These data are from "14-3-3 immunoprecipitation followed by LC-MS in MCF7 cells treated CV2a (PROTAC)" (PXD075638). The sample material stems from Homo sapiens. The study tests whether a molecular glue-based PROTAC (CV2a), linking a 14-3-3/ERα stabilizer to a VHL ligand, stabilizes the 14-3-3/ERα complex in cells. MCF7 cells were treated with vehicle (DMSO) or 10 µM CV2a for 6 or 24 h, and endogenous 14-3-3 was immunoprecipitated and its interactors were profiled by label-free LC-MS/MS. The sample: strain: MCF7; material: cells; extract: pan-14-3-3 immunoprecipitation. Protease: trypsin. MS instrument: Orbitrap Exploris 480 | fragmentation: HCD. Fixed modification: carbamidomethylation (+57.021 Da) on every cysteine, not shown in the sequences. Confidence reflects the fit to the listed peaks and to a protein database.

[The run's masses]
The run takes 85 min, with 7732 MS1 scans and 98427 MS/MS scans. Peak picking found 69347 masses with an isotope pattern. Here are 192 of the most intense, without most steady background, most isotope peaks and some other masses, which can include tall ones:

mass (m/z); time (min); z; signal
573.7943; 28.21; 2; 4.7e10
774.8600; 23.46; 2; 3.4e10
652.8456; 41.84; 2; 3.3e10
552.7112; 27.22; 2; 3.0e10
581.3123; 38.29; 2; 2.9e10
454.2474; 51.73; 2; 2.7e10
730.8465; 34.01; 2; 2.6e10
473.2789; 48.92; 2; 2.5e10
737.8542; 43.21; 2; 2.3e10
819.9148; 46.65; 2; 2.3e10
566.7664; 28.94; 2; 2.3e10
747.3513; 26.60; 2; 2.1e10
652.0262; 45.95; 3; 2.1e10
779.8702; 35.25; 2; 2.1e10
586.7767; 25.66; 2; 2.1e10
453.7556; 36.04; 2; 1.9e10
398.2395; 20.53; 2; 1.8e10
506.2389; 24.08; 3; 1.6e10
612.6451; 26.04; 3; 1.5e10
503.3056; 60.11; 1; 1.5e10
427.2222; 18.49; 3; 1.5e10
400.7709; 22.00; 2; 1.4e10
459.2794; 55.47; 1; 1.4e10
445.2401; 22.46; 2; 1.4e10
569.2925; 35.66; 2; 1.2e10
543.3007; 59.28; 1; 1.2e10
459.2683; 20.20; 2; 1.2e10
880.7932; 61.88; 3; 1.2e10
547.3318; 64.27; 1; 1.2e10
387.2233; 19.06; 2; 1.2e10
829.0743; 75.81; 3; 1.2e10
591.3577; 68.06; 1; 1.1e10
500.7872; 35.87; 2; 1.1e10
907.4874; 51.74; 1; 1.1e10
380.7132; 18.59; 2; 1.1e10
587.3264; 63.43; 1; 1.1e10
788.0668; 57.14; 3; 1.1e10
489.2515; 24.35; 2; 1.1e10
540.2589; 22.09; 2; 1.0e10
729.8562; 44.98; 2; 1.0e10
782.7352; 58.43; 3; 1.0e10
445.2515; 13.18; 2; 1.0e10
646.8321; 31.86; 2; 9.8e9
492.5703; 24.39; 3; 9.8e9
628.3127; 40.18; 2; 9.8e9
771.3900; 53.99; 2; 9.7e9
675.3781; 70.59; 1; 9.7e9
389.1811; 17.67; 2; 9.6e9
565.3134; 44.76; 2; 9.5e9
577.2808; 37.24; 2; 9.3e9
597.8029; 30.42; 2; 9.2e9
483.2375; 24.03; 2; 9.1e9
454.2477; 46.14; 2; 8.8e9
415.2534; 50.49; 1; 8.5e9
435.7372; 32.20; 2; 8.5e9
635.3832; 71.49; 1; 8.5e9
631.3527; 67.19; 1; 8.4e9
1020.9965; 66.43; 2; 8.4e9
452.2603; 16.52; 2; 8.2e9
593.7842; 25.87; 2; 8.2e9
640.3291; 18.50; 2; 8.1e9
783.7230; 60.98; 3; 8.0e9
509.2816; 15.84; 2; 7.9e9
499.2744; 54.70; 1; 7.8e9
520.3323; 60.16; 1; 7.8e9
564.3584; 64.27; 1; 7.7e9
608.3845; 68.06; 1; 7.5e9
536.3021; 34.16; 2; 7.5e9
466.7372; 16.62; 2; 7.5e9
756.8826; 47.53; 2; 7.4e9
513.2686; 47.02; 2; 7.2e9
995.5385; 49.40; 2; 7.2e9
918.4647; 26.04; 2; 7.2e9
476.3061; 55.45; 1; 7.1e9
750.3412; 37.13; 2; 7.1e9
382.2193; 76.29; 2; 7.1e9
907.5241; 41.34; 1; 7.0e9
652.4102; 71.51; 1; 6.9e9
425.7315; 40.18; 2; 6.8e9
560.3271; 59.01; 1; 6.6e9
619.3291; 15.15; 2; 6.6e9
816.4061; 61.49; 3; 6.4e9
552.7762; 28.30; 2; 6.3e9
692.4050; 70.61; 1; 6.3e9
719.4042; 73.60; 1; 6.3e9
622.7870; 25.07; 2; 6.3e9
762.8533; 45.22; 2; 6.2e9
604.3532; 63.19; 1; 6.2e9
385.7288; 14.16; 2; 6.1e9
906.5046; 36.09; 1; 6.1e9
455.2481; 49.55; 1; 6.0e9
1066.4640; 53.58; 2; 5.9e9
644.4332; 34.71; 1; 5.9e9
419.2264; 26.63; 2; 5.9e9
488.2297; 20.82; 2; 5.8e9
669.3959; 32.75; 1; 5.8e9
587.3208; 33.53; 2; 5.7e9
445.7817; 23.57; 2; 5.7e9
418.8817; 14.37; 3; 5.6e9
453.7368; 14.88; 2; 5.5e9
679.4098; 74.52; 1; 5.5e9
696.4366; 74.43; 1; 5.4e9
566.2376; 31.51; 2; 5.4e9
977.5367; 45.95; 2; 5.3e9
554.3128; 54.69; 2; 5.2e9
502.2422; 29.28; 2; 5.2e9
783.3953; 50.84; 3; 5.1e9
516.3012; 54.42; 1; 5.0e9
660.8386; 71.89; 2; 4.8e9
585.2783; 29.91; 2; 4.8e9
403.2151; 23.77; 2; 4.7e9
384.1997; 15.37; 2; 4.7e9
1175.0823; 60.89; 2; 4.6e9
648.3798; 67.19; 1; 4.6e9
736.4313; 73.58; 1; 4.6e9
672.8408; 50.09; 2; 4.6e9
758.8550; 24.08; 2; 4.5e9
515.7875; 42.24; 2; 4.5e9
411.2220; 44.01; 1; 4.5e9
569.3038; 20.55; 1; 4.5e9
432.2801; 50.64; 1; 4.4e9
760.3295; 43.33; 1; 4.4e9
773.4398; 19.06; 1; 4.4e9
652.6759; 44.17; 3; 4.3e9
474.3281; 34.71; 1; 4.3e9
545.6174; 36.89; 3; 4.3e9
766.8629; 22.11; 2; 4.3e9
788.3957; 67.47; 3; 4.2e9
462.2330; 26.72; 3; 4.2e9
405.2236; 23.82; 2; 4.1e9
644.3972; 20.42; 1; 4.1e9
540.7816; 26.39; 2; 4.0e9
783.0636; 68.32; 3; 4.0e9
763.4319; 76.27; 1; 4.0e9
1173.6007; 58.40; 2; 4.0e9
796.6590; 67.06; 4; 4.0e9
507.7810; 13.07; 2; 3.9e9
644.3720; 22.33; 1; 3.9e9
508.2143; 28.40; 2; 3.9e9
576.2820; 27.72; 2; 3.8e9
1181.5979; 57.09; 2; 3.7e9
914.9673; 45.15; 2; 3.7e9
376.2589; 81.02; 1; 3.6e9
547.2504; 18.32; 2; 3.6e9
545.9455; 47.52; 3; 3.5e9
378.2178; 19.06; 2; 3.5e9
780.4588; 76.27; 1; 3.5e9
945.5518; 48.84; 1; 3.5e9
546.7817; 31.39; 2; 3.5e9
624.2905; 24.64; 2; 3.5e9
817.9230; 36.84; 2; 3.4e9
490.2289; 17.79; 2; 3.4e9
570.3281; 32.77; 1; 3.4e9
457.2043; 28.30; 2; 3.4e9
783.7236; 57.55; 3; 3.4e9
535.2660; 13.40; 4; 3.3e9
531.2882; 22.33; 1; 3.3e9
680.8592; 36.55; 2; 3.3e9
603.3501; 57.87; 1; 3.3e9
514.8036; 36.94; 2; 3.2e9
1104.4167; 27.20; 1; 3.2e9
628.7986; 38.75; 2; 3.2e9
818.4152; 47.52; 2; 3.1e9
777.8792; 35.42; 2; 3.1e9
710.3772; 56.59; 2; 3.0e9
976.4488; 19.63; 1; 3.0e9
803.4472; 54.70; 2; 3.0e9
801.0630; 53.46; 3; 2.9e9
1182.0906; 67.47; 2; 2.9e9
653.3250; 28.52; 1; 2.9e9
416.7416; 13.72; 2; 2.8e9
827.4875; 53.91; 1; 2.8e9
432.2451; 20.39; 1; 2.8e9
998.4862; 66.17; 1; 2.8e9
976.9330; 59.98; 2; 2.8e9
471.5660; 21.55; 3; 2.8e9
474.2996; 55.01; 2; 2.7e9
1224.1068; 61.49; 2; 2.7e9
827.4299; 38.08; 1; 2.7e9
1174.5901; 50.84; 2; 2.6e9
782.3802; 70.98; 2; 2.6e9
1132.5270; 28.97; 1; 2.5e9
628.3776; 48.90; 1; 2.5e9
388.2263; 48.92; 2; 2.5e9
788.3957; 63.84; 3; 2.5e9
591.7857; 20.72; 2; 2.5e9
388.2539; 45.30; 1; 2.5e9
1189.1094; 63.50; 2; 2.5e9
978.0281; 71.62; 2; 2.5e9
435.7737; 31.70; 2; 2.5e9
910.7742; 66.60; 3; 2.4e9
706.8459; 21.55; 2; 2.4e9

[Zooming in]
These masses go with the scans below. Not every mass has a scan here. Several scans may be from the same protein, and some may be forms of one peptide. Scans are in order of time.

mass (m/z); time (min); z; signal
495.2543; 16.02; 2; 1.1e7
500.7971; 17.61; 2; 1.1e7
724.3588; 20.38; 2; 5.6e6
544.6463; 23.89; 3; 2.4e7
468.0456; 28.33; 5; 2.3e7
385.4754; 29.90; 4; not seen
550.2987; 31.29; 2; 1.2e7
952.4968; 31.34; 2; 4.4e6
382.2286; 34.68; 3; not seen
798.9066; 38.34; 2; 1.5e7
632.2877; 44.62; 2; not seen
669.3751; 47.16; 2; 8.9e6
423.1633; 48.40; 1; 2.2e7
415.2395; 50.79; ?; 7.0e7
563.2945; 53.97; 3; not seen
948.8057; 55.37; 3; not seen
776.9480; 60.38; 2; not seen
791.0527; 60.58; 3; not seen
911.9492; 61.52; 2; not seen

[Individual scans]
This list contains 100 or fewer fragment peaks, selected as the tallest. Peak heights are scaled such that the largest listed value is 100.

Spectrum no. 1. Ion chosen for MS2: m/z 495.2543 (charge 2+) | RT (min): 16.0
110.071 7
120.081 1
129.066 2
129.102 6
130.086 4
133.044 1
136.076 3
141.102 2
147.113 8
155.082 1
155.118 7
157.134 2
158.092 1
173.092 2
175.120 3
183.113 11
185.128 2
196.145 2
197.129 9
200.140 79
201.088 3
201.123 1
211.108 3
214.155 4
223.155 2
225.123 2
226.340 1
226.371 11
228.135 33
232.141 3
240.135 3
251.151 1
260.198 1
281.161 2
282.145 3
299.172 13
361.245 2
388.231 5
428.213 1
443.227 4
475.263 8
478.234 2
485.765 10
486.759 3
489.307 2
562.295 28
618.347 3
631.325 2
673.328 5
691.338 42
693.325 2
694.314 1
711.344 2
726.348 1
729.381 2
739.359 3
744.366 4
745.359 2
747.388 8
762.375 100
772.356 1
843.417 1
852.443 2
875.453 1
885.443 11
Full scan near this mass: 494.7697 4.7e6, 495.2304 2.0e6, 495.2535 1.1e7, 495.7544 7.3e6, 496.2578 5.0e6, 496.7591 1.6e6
Interpretation: NLAESSGVGR
Confidence in the match: 99%
Source protein: MICAL-like protein 2 (MICALL2, Q8IY33)
Assignments: 157.134 is internal-LA-CO; 158.092 is y1-NH3; 173.092 is internal-AE-CO; 175.120 is y1; 185.128 is internal-LA; 200.140 is a2; 201.088 is internal-AE; 211.108 is b2-NH3; 228.135 is b2; 232.141 is y2; 281.161 is b3-H2O; 282.145 is b3-NH3; 299.172 is b3; 388.231 is y4; 428.213 is b4; 475.263 is y5; 562.295 is y6; 673.328 is y7-H2O; 691.338 is y7; 744.366 is y8-H2O; 762.375 is y8; 875.453 is y9
Probably co-isolated: QIEEQTIK (2+, m/z 494.77): 147.113 is y1; 260.198 is y2; 361.245 is y3; 489.307 is y4; 618.347 is y5; 747.388 is y6

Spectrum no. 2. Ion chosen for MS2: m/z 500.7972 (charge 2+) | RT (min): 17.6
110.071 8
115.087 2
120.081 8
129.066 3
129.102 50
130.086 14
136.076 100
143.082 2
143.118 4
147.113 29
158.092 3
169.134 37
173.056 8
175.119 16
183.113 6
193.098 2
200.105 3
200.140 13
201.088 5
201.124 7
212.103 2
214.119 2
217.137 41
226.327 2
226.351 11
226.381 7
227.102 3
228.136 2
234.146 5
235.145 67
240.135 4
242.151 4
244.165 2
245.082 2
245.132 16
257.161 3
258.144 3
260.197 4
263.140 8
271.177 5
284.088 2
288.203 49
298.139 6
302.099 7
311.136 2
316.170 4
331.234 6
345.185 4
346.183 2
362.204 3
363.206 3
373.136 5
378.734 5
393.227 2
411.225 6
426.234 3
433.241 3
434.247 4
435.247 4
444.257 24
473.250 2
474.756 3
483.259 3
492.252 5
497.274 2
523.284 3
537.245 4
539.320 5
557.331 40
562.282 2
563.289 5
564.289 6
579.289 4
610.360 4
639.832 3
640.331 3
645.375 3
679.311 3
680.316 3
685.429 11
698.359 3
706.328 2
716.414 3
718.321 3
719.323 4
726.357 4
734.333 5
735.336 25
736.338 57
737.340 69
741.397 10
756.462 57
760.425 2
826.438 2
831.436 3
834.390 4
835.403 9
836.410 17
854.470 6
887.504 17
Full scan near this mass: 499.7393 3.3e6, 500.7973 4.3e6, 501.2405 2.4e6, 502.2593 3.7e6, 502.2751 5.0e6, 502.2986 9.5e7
Interpretation: LMAKPEALK
Confidence in the match: 99%
Source protein: MICAL-like protein 2 (MICALL2, Q8IY33)
Assignments: 129.102 is y1-H2O; 130.086 is y1-NH3; 147.113 is y1; 217.137 is a2; 245.132 is b2; 260.197 is y2; 298.139 is internal-PEA; 316.170 is b3; 331.234 is y3; 378.734 is y7++; 411.225 is internal-PEAL; 426.234 is internal-AKPE; 435.247 is y8-H2O++; 539.320 is y5-H2O; 557.331 is y5; 685.429 is y6; 741.397 is b7; 756.462 is y7; 887.504 is y8

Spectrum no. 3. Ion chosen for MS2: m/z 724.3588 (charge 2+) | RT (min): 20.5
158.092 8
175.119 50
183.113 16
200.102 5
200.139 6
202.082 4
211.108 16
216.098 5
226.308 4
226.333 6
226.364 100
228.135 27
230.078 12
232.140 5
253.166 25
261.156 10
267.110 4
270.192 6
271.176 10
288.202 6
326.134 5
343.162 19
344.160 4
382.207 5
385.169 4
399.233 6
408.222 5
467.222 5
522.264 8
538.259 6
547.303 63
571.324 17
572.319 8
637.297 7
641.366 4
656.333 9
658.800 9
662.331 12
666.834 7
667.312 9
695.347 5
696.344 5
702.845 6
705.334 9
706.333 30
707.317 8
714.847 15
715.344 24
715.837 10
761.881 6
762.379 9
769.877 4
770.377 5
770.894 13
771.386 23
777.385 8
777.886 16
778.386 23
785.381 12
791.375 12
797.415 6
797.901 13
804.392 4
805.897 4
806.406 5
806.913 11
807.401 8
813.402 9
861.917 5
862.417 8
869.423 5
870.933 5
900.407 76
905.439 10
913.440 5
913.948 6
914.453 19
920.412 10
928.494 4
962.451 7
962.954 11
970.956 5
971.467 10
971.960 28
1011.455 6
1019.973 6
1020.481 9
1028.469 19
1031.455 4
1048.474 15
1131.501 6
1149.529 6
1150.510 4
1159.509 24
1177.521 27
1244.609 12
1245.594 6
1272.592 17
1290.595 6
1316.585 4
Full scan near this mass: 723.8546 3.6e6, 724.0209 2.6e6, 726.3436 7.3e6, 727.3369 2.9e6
Interpretation: LREQEEDQMLR picked at isotope +1
Confidence in the match: 99%
Source protein: MICAL-like protein 2 (MICALL2, Q8IY33)
Assignments: 158.092 is y1-NH3; 175.119 is y1; 253.166 is b2-NH3; 270.192 is b2; 271.176 is y2-NH3; 288.202 is y2; 382.207 is b3-NH3; 399.233 is b3; 547.303 is y4; 656.333 is b5; 658.800 is y10-NH3++; 662.331 is y5; 667.312 is y10++; 714.847 is parent-H2O++; 715.344 is parent-NH3++; 785.381 is b6; 791.375 is y6; 900.407 is b7; 920.412 is y7; 1028.469 is b8; 1031.455 is y8-NH3; 1048.474 is y8; 1159.509 is b9; 1177.521 is y9; 1272.592 is b10; 1316.585 is y10-NH3

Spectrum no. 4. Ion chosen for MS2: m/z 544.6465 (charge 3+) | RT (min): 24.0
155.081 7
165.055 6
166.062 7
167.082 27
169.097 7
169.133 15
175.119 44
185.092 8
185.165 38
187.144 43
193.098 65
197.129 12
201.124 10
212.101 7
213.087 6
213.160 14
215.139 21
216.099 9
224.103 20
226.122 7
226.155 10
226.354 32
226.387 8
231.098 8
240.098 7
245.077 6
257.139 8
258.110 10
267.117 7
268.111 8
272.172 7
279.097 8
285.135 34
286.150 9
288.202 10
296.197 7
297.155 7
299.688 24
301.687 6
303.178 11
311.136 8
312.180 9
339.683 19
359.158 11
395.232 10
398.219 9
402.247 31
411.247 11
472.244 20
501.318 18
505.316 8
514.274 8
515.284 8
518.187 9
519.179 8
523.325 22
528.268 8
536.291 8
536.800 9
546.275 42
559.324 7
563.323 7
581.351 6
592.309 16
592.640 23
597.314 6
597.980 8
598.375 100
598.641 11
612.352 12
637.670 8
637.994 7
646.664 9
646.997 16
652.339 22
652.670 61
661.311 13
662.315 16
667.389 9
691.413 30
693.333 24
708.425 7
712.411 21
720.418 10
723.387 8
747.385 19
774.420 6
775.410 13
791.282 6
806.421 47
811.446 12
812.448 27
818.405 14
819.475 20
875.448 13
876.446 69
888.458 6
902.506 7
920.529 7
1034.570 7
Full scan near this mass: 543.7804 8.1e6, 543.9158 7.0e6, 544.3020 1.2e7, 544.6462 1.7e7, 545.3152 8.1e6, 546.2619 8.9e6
Interpretation: KPPLSPAQTNPVVQR
Confidence in the match: 99%
Source protein: MICAL-like protein 2 (MICALL2, Q8IY33)
Assignments: 175.119 is y1; 226.155 is b2; 286.150 is y2-NH3; 296.197 is internal-PVV; 297.155 is internal-PAQ; 299.688 is y5++; 301.687 is b6-H2O++; 303.178 is y2; 395.232 is internal-PPLS; 402.247 is y3; 501.318 is y4; 505.316 is b5-H2O; 523.325 is b5; 563.323 is internal-PPLSPA; 598.375 is y5; 691.413 is b7; 712.411 is y6; 819.475 is b8; 902.506 is b9-H2O; 920.529 is b9; 1034.570 is b10

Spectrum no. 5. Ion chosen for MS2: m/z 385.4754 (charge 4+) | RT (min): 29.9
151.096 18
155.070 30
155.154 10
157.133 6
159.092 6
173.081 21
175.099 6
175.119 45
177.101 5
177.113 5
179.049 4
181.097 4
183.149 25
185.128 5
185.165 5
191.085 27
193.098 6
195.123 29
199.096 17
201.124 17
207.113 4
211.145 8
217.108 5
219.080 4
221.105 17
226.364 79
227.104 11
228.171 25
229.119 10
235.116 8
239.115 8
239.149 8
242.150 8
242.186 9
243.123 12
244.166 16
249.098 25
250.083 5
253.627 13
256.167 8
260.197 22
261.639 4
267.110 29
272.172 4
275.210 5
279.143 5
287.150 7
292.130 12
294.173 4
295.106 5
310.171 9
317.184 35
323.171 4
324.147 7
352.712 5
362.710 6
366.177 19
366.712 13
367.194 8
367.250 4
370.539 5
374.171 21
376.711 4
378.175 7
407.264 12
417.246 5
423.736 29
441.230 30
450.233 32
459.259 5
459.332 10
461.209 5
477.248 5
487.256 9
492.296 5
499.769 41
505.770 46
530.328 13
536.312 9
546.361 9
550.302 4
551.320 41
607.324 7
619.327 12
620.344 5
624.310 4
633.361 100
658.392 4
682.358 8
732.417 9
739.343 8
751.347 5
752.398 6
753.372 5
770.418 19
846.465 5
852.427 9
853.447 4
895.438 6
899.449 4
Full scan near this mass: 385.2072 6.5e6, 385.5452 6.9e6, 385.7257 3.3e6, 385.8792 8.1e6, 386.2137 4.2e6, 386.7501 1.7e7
Interpretation: HRPDLINFSALKK
Confidence in the match: 90%
Source protein: MICAL-like protein 2 (MICALL2, Q8IY33)
Assignments: 207.113 is b5+++; 253.627 is b4++; 275.210 is y2; 294.173 is b2; 310.171 is b5++; 366.712 is b6++; 423.736 is b7++; 459.332 is y4; 546.361 is y5; 619.327 is b5; 732.417 is b6; 846.465 is b7

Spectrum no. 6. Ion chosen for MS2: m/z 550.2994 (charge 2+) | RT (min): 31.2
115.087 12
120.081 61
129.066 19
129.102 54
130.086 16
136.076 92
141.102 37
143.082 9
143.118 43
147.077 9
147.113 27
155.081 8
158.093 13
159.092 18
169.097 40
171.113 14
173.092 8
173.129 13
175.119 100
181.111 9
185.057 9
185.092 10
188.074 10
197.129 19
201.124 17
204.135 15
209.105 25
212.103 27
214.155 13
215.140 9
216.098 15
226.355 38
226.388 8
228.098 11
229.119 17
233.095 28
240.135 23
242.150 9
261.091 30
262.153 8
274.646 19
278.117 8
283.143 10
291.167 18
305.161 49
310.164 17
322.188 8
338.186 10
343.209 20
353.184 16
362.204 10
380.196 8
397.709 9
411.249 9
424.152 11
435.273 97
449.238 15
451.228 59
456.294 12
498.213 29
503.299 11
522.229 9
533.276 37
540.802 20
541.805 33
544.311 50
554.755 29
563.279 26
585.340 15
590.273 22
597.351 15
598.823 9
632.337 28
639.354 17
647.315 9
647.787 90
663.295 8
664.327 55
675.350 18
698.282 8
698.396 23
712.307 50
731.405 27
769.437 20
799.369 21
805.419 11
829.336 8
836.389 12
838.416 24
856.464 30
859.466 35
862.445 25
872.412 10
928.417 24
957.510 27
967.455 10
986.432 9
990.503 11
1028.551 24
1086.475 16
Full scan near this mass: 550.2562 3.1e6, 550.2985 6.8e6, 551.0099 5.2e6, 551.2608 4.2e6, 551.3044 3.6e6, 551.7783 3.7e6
Interpretation: AATSATSVHVR
Confidence in the match: 90%
Source protein: MICAL-like protein 2 (MICALL2, Q8IY33)
Assignments: 115.087 is a2; 143.082 is b2; 158.093 is y1-NH3; 175.119 is y1; 411.249 is y3; 590.273 is b7; 597.351 is y5; 698.396 is y6; 769.437 is y7; 856.464 is y8; 957.510 is y9; 1028.551 is y10

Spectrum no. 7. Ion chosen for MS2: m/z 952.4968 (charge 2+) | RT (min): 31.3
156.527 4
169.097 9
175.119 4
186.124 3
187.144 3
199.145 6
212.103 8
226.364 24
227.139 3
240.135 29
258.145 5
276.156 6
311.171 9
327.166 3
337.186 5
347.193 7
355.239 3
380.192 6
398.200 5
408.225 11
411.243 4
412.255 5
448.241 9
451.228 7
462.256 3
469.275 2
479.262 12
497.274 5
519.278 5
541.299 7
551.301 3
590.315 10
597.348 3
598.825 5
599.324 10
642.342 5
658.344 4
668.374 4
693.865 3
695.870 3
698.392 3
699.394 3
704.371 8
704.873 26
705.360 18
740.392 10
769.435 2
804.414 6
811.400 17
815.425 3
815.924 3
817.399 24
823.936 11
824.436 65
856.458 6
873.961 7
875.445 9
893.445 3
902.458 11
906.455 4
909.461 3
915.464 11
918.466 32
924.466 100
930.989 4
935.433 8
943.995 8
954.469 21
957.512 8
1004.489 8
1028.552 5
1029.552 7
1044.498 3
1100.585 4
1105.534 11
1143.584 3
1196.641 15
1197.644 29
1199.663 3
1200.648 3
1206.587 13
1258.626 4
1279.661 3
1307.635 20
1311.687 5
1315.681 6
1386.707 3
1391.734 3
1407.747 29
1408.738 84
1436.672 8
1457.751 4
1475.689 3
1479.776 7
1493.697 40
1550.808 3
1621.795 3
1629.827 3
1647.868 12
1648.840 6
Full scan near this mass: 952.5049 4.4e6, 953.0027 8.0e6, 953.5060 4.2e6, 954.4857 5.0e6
Against scan 6, this peptide measures about 804.39 Da heavier. Recurring here: that scan's y1, y3, y5, y6, y7, y8, y9 and y10.
Interpretation: ASVPAAPNPAATSATSVHVR
Confidence in the match: 90%
Source protein: MICAL-like protein 2 (MICALL2, Q8IY33)
Assignments: 175.119 is y1; 240.135 is b3-H2O; 258.145 is b3; 337.186 is b4-H2O; 380.192 is internal-APNP; 408.225 is b5-H2O; 411.243 is y3; 451.228 is internal-PAAPN; 469.275 is a6; 479.262 is b6-H2O; 497.274 is b6; 541.299 is y11-H2O++; 590.315 is y12-NH3++; 597.348 is y5; 598.825 is y12++; 698.392 is y6; 704.371 is y14++; 769.435 is y7; 815.425 is y17-NH3++; 815.924 is b18++; 823.936 is y17++; 856.458 is y8; 943.995 is parent-NH3++; 957.512 is y9; 1028.552 is y10; 1196.641 is y12; 1407.747 is y14; 1629.827 is y17-NH3

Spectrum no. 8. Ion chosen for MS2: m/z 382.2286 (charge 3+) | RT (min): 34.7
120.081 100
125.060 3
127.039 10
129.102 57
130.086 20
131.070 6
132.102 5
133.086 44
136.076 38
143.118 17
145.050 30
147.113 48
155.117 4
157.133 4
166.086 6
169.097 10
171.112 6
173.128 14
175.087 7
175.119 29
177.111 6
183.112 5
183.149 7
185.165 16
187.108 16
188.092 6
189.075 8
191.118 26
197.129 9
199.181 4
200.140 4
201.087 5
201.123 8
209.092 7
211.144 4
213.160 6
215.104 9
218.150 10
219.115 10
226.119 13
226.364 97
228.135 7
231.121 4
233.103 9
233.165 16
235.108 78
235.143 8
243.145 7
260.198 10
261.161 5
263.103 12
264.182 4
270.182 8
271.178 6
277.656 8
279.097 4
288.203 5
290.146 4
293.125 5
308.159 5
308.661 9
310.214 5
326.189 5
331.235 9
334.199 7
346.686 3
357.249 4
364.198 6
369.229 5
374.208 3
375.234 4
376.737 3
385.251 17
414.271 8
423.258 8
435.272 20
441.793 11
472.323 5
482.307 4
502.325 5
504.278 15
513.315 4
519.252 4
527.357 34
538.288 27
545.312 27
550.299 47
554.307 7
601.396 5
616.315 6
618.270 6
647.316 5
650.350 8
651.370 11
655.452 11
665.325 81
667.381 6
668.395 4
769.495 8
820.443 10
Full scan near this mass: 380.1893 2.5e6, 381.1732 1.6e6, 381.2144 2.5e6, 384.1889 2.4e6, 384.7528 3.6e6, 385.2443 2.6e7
Interpretation: DFINKPVLAK
Confidence in the match: 99%
Source protein: Phospholipase D1 (PLD1, Q13393)
Assignments: 120.081 is Imm-F; 129.102 is y1-H2O; 130.086 is y1-NH3; 147.113 is y1; 200.140 is y2-H2O; 201.123 is y2-NH3; 218.150 is y2; 235.108 is a2; 263.103 is b2; 264.182 is y5++; 310.214 is internal-PVL; 331.235 is y3; 376.737 is y7-NH3++; 385.251 is y7++; 441.793 is y8++; 527.357 is y5; 655.452 is y6; 769.495 is y7

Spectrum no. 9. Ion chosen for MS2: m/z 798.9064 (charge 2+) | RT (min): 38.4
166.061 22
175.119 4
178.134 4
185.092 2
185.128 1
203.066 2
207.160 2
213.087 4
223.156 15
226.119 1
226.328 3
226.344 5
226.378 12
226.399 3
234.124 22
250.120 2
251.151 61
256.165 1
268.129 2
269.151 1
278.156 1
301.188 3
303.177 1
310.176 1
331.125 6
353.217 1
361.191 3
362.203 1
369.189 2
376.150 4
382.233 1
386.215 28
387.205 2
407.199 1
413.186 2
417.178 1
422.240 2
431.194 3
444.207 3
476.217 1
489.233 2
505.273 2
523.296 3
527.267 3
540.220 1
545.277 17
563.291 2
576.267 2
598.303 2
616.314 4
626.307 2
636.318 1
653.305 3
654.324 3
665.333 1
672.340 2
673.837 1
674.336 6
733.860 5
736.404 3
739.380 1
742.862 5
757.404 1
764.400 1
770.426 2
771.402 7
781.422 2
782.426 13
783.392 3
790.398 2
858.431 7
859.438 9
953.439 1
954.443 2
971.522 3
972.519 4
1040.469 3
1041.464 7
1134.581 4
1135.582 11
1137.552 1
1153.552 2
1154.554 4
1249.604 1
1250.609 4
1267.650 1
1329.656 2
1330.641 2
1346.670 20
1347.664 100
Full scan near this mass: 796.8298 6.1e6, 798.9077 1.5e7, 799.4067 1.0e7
Interpretation: LHPDYLSPEEIQR
Confidence in the match: 99%
Source protein: MICAL-like protein 2 (MICALL2, Q8IY33)
Assignments: 175.119 is y1; 223.156 is a2; 251.151 is b2; 303.177 is y2; 361.191 is b6-H2O++; 376.150 is internal-PDY; 489.233 is internal-PDYL; 576.267 is internal-PDYLS; 673.837 is y11++; 674.336 is y5; 733.860 is y12-NH3++; 739.380 is b6; 771.402 is y6; 790.398 is parent-NH3++; 858.431 is y7; 971.522 is y8; 1134.581 is y9; 1249.604 is y10; 1329.656 is y11-NH3; 1346.670 is y11

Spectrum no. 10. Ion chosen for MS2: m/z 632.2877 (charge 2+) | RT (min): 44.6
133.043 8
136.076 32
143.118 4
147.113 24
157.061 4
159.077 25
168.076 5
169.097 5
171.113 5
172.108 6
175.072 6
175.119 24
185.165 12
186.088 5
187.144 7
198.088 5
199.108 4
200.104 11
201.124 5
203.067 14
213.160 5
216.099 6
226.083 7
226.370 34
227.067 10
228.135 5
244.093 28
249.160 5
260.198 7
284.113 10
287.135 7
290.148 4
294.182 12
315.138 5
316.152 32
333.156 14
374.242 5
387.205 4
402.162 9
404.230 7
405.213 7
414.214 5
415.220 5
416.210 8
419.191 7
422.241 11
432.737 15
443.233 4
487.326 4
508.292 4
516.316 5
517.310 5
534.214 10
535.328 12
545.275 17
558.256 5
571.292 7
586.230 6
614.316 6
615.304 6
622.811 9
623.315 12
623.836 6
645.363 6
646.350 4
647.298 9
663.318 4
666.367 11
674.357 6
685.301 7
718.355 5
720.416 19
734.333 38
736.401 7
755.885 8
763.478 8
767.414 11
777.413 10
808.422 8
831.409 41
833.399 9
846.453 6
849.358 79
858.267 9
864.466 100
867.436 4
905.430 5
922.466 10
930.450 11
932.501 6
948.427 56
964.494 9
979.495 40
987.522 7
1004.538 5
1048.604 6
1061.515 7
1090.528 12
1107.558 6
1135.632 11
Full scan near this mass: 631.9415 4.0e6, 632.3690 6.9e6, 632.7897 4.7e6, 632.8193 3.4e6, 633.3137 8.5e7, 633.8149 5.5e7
Interpretation: SDIVDSLDEDR
Confidence in the match: 99%
Source protein: MICAL-like protein 2 (MICALL2, Q8IY33)
Assignments: 175.072 is a2; 175.119 is y1; 203.067 is b2; 290.148 is y2; 316.152 is b3; 402.162 is y3-NH3; 415.220 is b4; 419.191 is y3; 534.214 is y4; 647.298 is y5; 734.333 is y6; 849.358 is y7; 948.427 is y8; 1061.515 is y9

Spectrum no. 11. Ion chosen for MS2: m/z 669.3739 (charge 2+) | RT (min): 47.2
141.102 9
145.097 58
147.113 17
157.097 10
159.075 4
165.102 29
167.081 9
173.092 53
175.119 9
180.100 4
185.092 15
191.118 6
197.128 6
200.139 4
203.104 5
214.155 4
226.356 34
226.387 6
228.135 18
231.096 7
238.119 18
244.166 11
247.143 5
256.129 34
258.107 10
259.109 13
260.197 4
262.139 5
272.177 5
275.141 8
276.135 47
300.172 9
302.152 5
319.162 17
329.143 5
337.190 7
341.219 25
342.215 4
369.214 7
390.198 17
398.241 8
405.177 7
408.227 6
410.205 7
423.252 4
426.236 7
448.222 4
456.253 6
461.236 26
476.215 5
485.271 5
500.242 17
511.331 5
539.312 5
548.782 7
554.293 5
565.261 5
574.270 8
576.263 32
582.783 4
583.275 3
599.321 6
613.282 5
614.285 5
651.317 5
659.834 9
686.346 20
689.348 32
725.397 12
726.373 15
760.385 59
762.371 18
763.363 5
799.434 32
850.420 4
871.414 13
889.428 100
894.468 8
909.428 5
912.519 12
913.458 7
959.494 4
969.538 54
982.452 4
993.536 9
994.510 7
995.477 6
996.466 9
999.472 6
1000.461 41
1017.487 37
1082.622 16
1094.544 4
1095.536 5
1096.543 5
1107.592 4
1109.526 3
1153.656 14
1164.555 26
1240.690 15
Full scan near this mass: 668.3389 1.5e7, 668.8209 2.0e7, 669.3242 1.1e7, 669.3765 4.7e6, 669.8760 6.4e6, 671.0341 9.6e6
Interpretation: PSALGILSNSGPPK
Confidence in the match: 99%
Source protein: Protein GREB1 (GREB1, Q4ZG55)
Assignments: 147.113 is y1; 157.097 is a2; 167.081 is b2-H2O; 185.092 is b2; 228.135 is a3; 238.119 is b3-H2O; 244.166 is y2; 256.129 is b3; 341.219 is y3; 369.214 is b4; 398.241 is y4; 408.227 is b5-H2O; 426.236 is b5; 485.271 is y5; 599.321 is y6; 686.346 is y7; 799.434 is y8; 912.519 is y9; 969.538 is y10; 1082.622 is y11; 1153.656 is y12; 1240.690 is y13

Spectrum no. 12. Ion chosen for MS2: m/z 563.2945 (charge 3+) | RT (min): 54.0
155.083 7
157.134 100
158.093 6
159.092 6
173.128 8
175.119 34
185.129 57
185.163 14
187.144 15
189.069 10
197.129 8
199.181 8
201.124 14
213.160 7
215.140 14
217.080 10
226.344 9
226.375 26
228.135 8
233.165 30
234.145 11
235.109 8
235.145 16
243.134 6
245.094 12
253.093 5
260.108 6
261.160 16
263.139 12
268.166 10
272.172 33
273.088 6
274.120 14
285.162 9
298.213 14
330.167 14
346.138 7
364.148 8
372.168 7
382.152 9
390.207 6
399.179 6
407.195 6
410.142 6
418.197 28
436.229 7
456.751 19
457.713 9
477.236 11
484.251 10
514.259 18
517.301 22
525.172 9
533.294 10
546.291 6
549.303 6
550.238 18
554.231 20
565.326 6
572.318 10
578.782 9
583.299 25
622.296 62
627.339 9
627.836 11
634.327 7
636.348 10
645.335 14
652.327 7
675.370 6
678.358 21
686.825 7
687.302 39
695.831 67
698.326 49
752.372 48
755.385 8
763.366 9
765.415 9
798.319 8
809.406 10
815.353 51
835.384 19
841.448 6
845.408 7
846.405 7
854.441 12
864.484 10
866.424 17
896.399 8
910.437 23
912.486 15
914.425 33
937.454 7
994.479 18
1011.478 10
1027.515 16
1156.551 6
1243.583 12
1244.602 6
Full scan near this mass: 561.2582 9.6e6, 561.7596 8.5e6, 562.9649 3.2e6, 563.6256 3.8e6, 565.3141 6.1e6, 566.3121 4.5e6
Interpretation: ALLFSELVQHCQSR
Confidence in the match: 99%
Source protein: Trafficking protein particle complex subunit 5 (TRAPPC5, Q8IUR0)
Assignments: 157.134 is a2; 158.093 is y1-NH3; 175.119 is y1; 185.129 is b2; 185.163 is internal-LV-CO; 213.160 is internal-LV; 215.140 is internal-EL-CO; 228.135 is internal-VQ; 233.165 is internal-LF-CO; 235.109 is internal-FS; 243.134 is internal-EL; 261.160 is internal-LF; 298.213 is b3; 330.167 is internal-SEL; 346.138 is internal-FSE-H2O; 364.148 is internal-FSE; 390.207 is y3; 399.179 is y6-H2O++; 457.713 is y7++; 477.236 is internal-LFSE; 514.259 is y8++; 550.238 is y4; 578.782 is y9++; 622.296 is y10++; 686.825 is y11-H2O++; 687.302 is y5; 695.831 is y11++; 752.372 is y12++; 815.353 is y6; 914.425 is y7; 1027.515 is y8; 1156.551 is y9; 1243.583 is y10

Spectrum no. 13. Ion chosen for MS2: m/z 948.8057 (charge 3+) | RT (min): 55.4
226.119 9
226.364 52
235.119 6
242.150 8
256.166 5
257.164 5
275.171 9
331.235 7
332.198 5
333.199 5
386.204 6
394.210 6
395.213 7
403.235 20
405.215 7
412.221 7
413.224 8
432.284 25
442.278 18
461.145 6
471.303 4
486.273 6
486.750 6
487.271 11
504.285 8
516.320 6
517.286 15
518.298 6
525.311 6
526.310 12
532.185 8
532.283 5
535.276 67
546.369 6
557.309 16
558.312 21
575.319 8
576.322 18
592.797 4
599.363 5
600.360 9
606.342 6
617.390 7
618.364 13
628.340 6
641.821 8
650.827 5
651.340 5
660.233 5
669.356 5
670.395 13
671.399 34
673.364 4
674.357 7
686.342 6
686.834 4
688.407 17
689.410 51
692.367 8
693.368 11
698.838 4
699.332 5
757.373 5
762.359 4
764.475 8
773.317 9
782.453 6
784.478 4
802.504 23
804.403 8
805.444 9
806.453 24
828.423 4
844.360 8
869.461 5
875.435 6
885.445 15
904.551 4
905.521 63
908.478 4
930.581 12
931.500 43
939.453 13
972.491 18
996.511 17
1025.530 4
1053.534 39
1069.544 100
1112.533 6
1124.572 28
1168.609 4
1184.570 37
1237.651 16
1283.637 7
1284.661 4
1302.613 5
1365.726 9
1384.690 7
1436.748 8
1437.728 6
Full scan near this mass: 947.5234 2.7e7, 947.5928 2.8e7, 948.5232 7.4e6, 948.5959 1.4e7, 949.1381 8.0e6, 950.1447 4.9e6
Interpretation: VAAPQTTLSSSSTSAATVDPPAWTPSASR
Confidence in the match: 90%
Source protein: MICAL-like protein 2 (MICALL2, Q8IY33)
Assignments: 242.150 is b3; 486.750 is y9++; 535.276 is y10++; 592.797 is y11++; 651.340 is b7-H2O; 669.356 is b7; 804.403 is y7; 875.435 is y8; 972.491 is y9; 1025.530 is b11-H2O; 1069.544 is y10; 1184.570 is y11; 1283.637 is y12; 1384.690 is y13; 1437.728 is y14-H2O

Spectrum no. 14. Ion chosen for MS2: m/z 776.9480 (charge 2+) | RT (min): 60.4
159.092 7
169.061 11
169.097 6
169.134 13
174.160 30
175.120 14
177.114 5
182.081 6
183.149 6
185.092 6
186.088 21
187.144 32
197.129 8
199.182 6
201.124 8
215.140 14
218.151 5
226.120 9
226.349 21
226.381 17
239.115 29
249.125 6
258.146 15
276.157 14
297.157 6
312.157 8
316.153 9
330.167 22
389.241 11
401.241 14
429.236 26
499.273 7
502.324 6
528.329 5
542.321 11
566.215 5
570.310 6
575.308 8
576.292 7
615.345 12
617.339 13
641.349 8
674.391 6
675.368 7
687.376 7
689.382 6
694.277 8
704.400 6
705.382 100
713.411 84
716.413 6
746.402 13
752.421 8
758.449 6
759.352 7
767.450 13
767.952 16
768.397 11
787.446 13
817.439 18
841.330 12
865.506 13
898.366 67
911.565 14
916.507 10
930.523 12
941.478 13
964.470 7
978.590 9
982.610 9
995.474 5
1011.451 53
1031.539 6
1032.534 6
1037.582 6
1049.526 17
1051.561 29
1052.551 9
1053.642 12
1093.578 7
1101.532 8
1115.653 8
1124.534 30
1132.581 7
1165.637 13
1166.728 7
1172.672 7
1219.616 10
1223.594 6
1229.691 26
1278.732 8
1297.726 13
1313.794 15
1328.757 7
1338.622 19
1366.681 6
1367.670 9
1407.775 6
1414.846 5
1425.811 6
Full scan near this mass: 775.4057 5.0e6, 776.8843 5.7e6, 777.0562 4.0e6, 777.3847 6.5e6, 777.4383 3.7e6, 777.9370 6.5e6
Interpretation: HTFLAAPAQLLLEK picked at isotope +1
Confidence in the match: 90%
Source protein: Protein GREB1 (GREB1, Q4ZG55)
Assignments: 239.115 is b2; 258.146 is y2-H2O; 276.157 is y2; 389.241 is y3; 499.273 is b4; 502.324 is y4; 570.310 is b5; 641.349 is b6; 767.450 is parent-H2O++; 767.952 is parent-NH3++; 911.565 is y8; 982.610 is y9; 1053.642 is y10; 1166.728 is y11; 1313.794 is y12; 1414.846 is y13

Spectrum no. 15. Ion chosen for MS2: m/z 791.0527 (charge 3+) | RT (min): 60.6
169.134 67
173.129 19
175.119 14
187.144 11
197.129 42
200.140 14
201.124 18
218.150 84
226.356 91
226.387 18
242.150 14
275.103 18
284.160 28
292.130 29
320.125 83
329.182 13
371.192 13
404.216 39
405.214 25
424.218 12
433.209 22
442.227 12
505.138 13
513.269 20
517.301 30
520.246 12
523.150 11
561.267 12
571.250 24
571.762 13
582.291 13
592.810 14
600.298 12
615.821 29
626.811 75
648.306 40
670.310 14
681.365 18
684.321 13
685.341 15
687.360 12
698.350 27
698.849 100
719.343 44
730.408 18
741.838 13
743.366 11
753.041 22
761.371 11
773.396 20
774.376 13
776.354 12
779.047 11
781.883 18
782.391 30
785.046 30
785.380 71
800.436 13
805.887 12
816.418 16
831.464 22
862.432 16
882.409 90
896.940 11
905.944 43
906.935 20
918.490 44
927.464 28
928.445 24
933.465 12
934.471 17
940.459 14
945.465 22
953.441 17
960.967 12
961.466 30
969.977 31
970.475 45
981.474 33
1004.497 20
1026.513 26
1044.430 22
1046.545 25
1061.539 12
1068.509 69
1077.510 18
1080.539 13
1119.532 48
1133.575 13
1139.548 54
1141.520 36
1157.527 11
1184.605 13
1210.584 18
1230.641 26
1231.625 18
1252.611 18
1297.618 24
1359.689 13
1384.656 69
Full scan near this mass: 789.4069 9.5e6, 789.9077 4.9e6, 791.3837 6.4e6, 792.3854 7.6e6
Interpretation: unidentified

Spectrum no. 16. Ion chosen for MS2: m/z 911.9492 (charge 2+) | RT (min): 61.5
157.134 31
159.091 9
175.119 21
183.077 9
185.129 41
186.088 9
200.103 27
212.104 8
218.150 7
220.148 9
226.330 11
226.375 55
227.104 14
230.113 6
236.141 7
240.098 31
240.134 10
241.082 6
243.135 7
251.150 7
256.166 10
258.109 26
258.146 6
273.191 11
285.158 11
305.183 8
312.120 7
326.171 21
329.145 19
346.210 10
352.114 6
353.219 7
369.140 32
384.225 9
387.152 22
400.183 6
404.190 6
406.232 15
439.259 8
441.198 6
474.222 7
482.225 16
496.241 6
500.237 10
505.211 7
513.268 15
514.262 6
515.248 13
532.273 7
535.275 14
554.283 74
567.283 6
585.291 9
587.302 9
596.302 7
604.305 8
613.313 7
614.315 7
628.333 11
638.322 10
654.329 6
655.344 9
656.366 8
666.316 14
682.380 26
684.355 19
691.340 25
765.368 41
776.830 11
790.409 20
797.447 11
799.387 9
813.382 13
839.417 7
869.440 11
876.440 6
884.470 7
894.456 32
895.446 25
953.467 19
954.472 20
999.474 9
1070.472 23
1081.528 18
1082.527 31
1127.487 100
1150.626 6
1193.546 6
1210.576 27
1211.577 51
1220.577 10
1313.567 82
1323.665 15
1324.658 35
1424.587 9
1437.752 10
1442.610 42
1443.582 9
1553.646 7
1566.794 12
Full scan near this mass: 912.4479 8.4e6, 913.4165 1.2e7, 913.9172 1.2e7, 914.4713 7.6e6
Interpretation: EQELLEQYVSTVNDR
Confidence in the match: 99%
Source protein: MICAL-like protein 2 (MICALL2, Q8IY33)
Assignments: 175.119 is y1; 230.113 is a2; 240.098 is b2-H2O; 241.082 is b2-NH3; 258.109 is b2; 369.140 is b3-H2O; 387.152 is b3; 404.190 is y3; 482.225 is b4-H2O; 500.237 is b4; 596.302 is b5-NH3; 604.305 is y5; 613.313 is b5; 691.340 is y6; 790.409 is y7; 953.467 is y8; 954.472 is y8 M+1; 1081.528 is y9; 1193.546 is y10-NH3; 1210.576 is y10; 1323.665 is y11

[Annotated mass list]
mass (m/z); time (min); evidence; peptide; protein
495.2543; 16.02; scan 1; NLAESSGVGR; MICALL2
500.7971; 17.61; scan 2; LMAKPEALK; MICALL2
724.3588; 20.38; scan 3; LREQEEDQMLR picked at isotope +1; MICALL2
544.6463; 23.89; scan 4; KPPLSPAQTNPVVQR; MICALL2
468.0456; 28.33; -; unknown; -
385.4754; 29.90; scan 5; HRPDLINFSALKK; MICALL2
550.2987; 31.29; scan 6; AATSATSVHVR; MICALL2
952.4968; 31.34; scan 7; ASVPAAPNPAATSATSVHVR; MICALL2
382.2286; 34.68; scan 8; DFINKPVLAK; PLD1
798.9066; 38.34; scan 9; LHPDYLSPEEIQR; MICALL2
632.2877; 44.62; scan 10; SDIVDSLDEDR; MICALL2
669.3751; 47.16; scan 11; PSALGILSNSGPPK; GREB1
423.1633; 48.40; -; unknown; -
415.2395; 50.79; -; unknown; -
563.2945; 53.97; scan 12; ALLFSELVQHCQSR; TRAPPC5
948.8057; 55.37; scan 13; VAAPQTTLSSSSTSAATVDPPAWTPSASR; MICALL2
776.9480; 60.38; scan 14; HTFLAAPAQLLLEK picked at isotope +1; GREB1
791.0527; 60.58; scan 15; unknown; -
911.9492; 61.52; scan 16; EQELLEQYVSTVNDR; MICALL2

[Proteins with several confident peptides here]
- Scans 1, 2, 3, 4, 5, 6, 7, 9, 10, 13 and 16: 11 peptides of MICAL-like protein 2 (MICALL2, Q8IY33). These scans cover residues 43-55, 149-163, 298-317, 384-412, 538-547, 730-742, 821-829 and 837-873 of its 904 residues.
- Scans 11 and 14: 2 peptides of Protein GREB1 (GREB1, Q4ZG55). These scans cover residues 297-310 and 1803-1816 of its 1949 residues.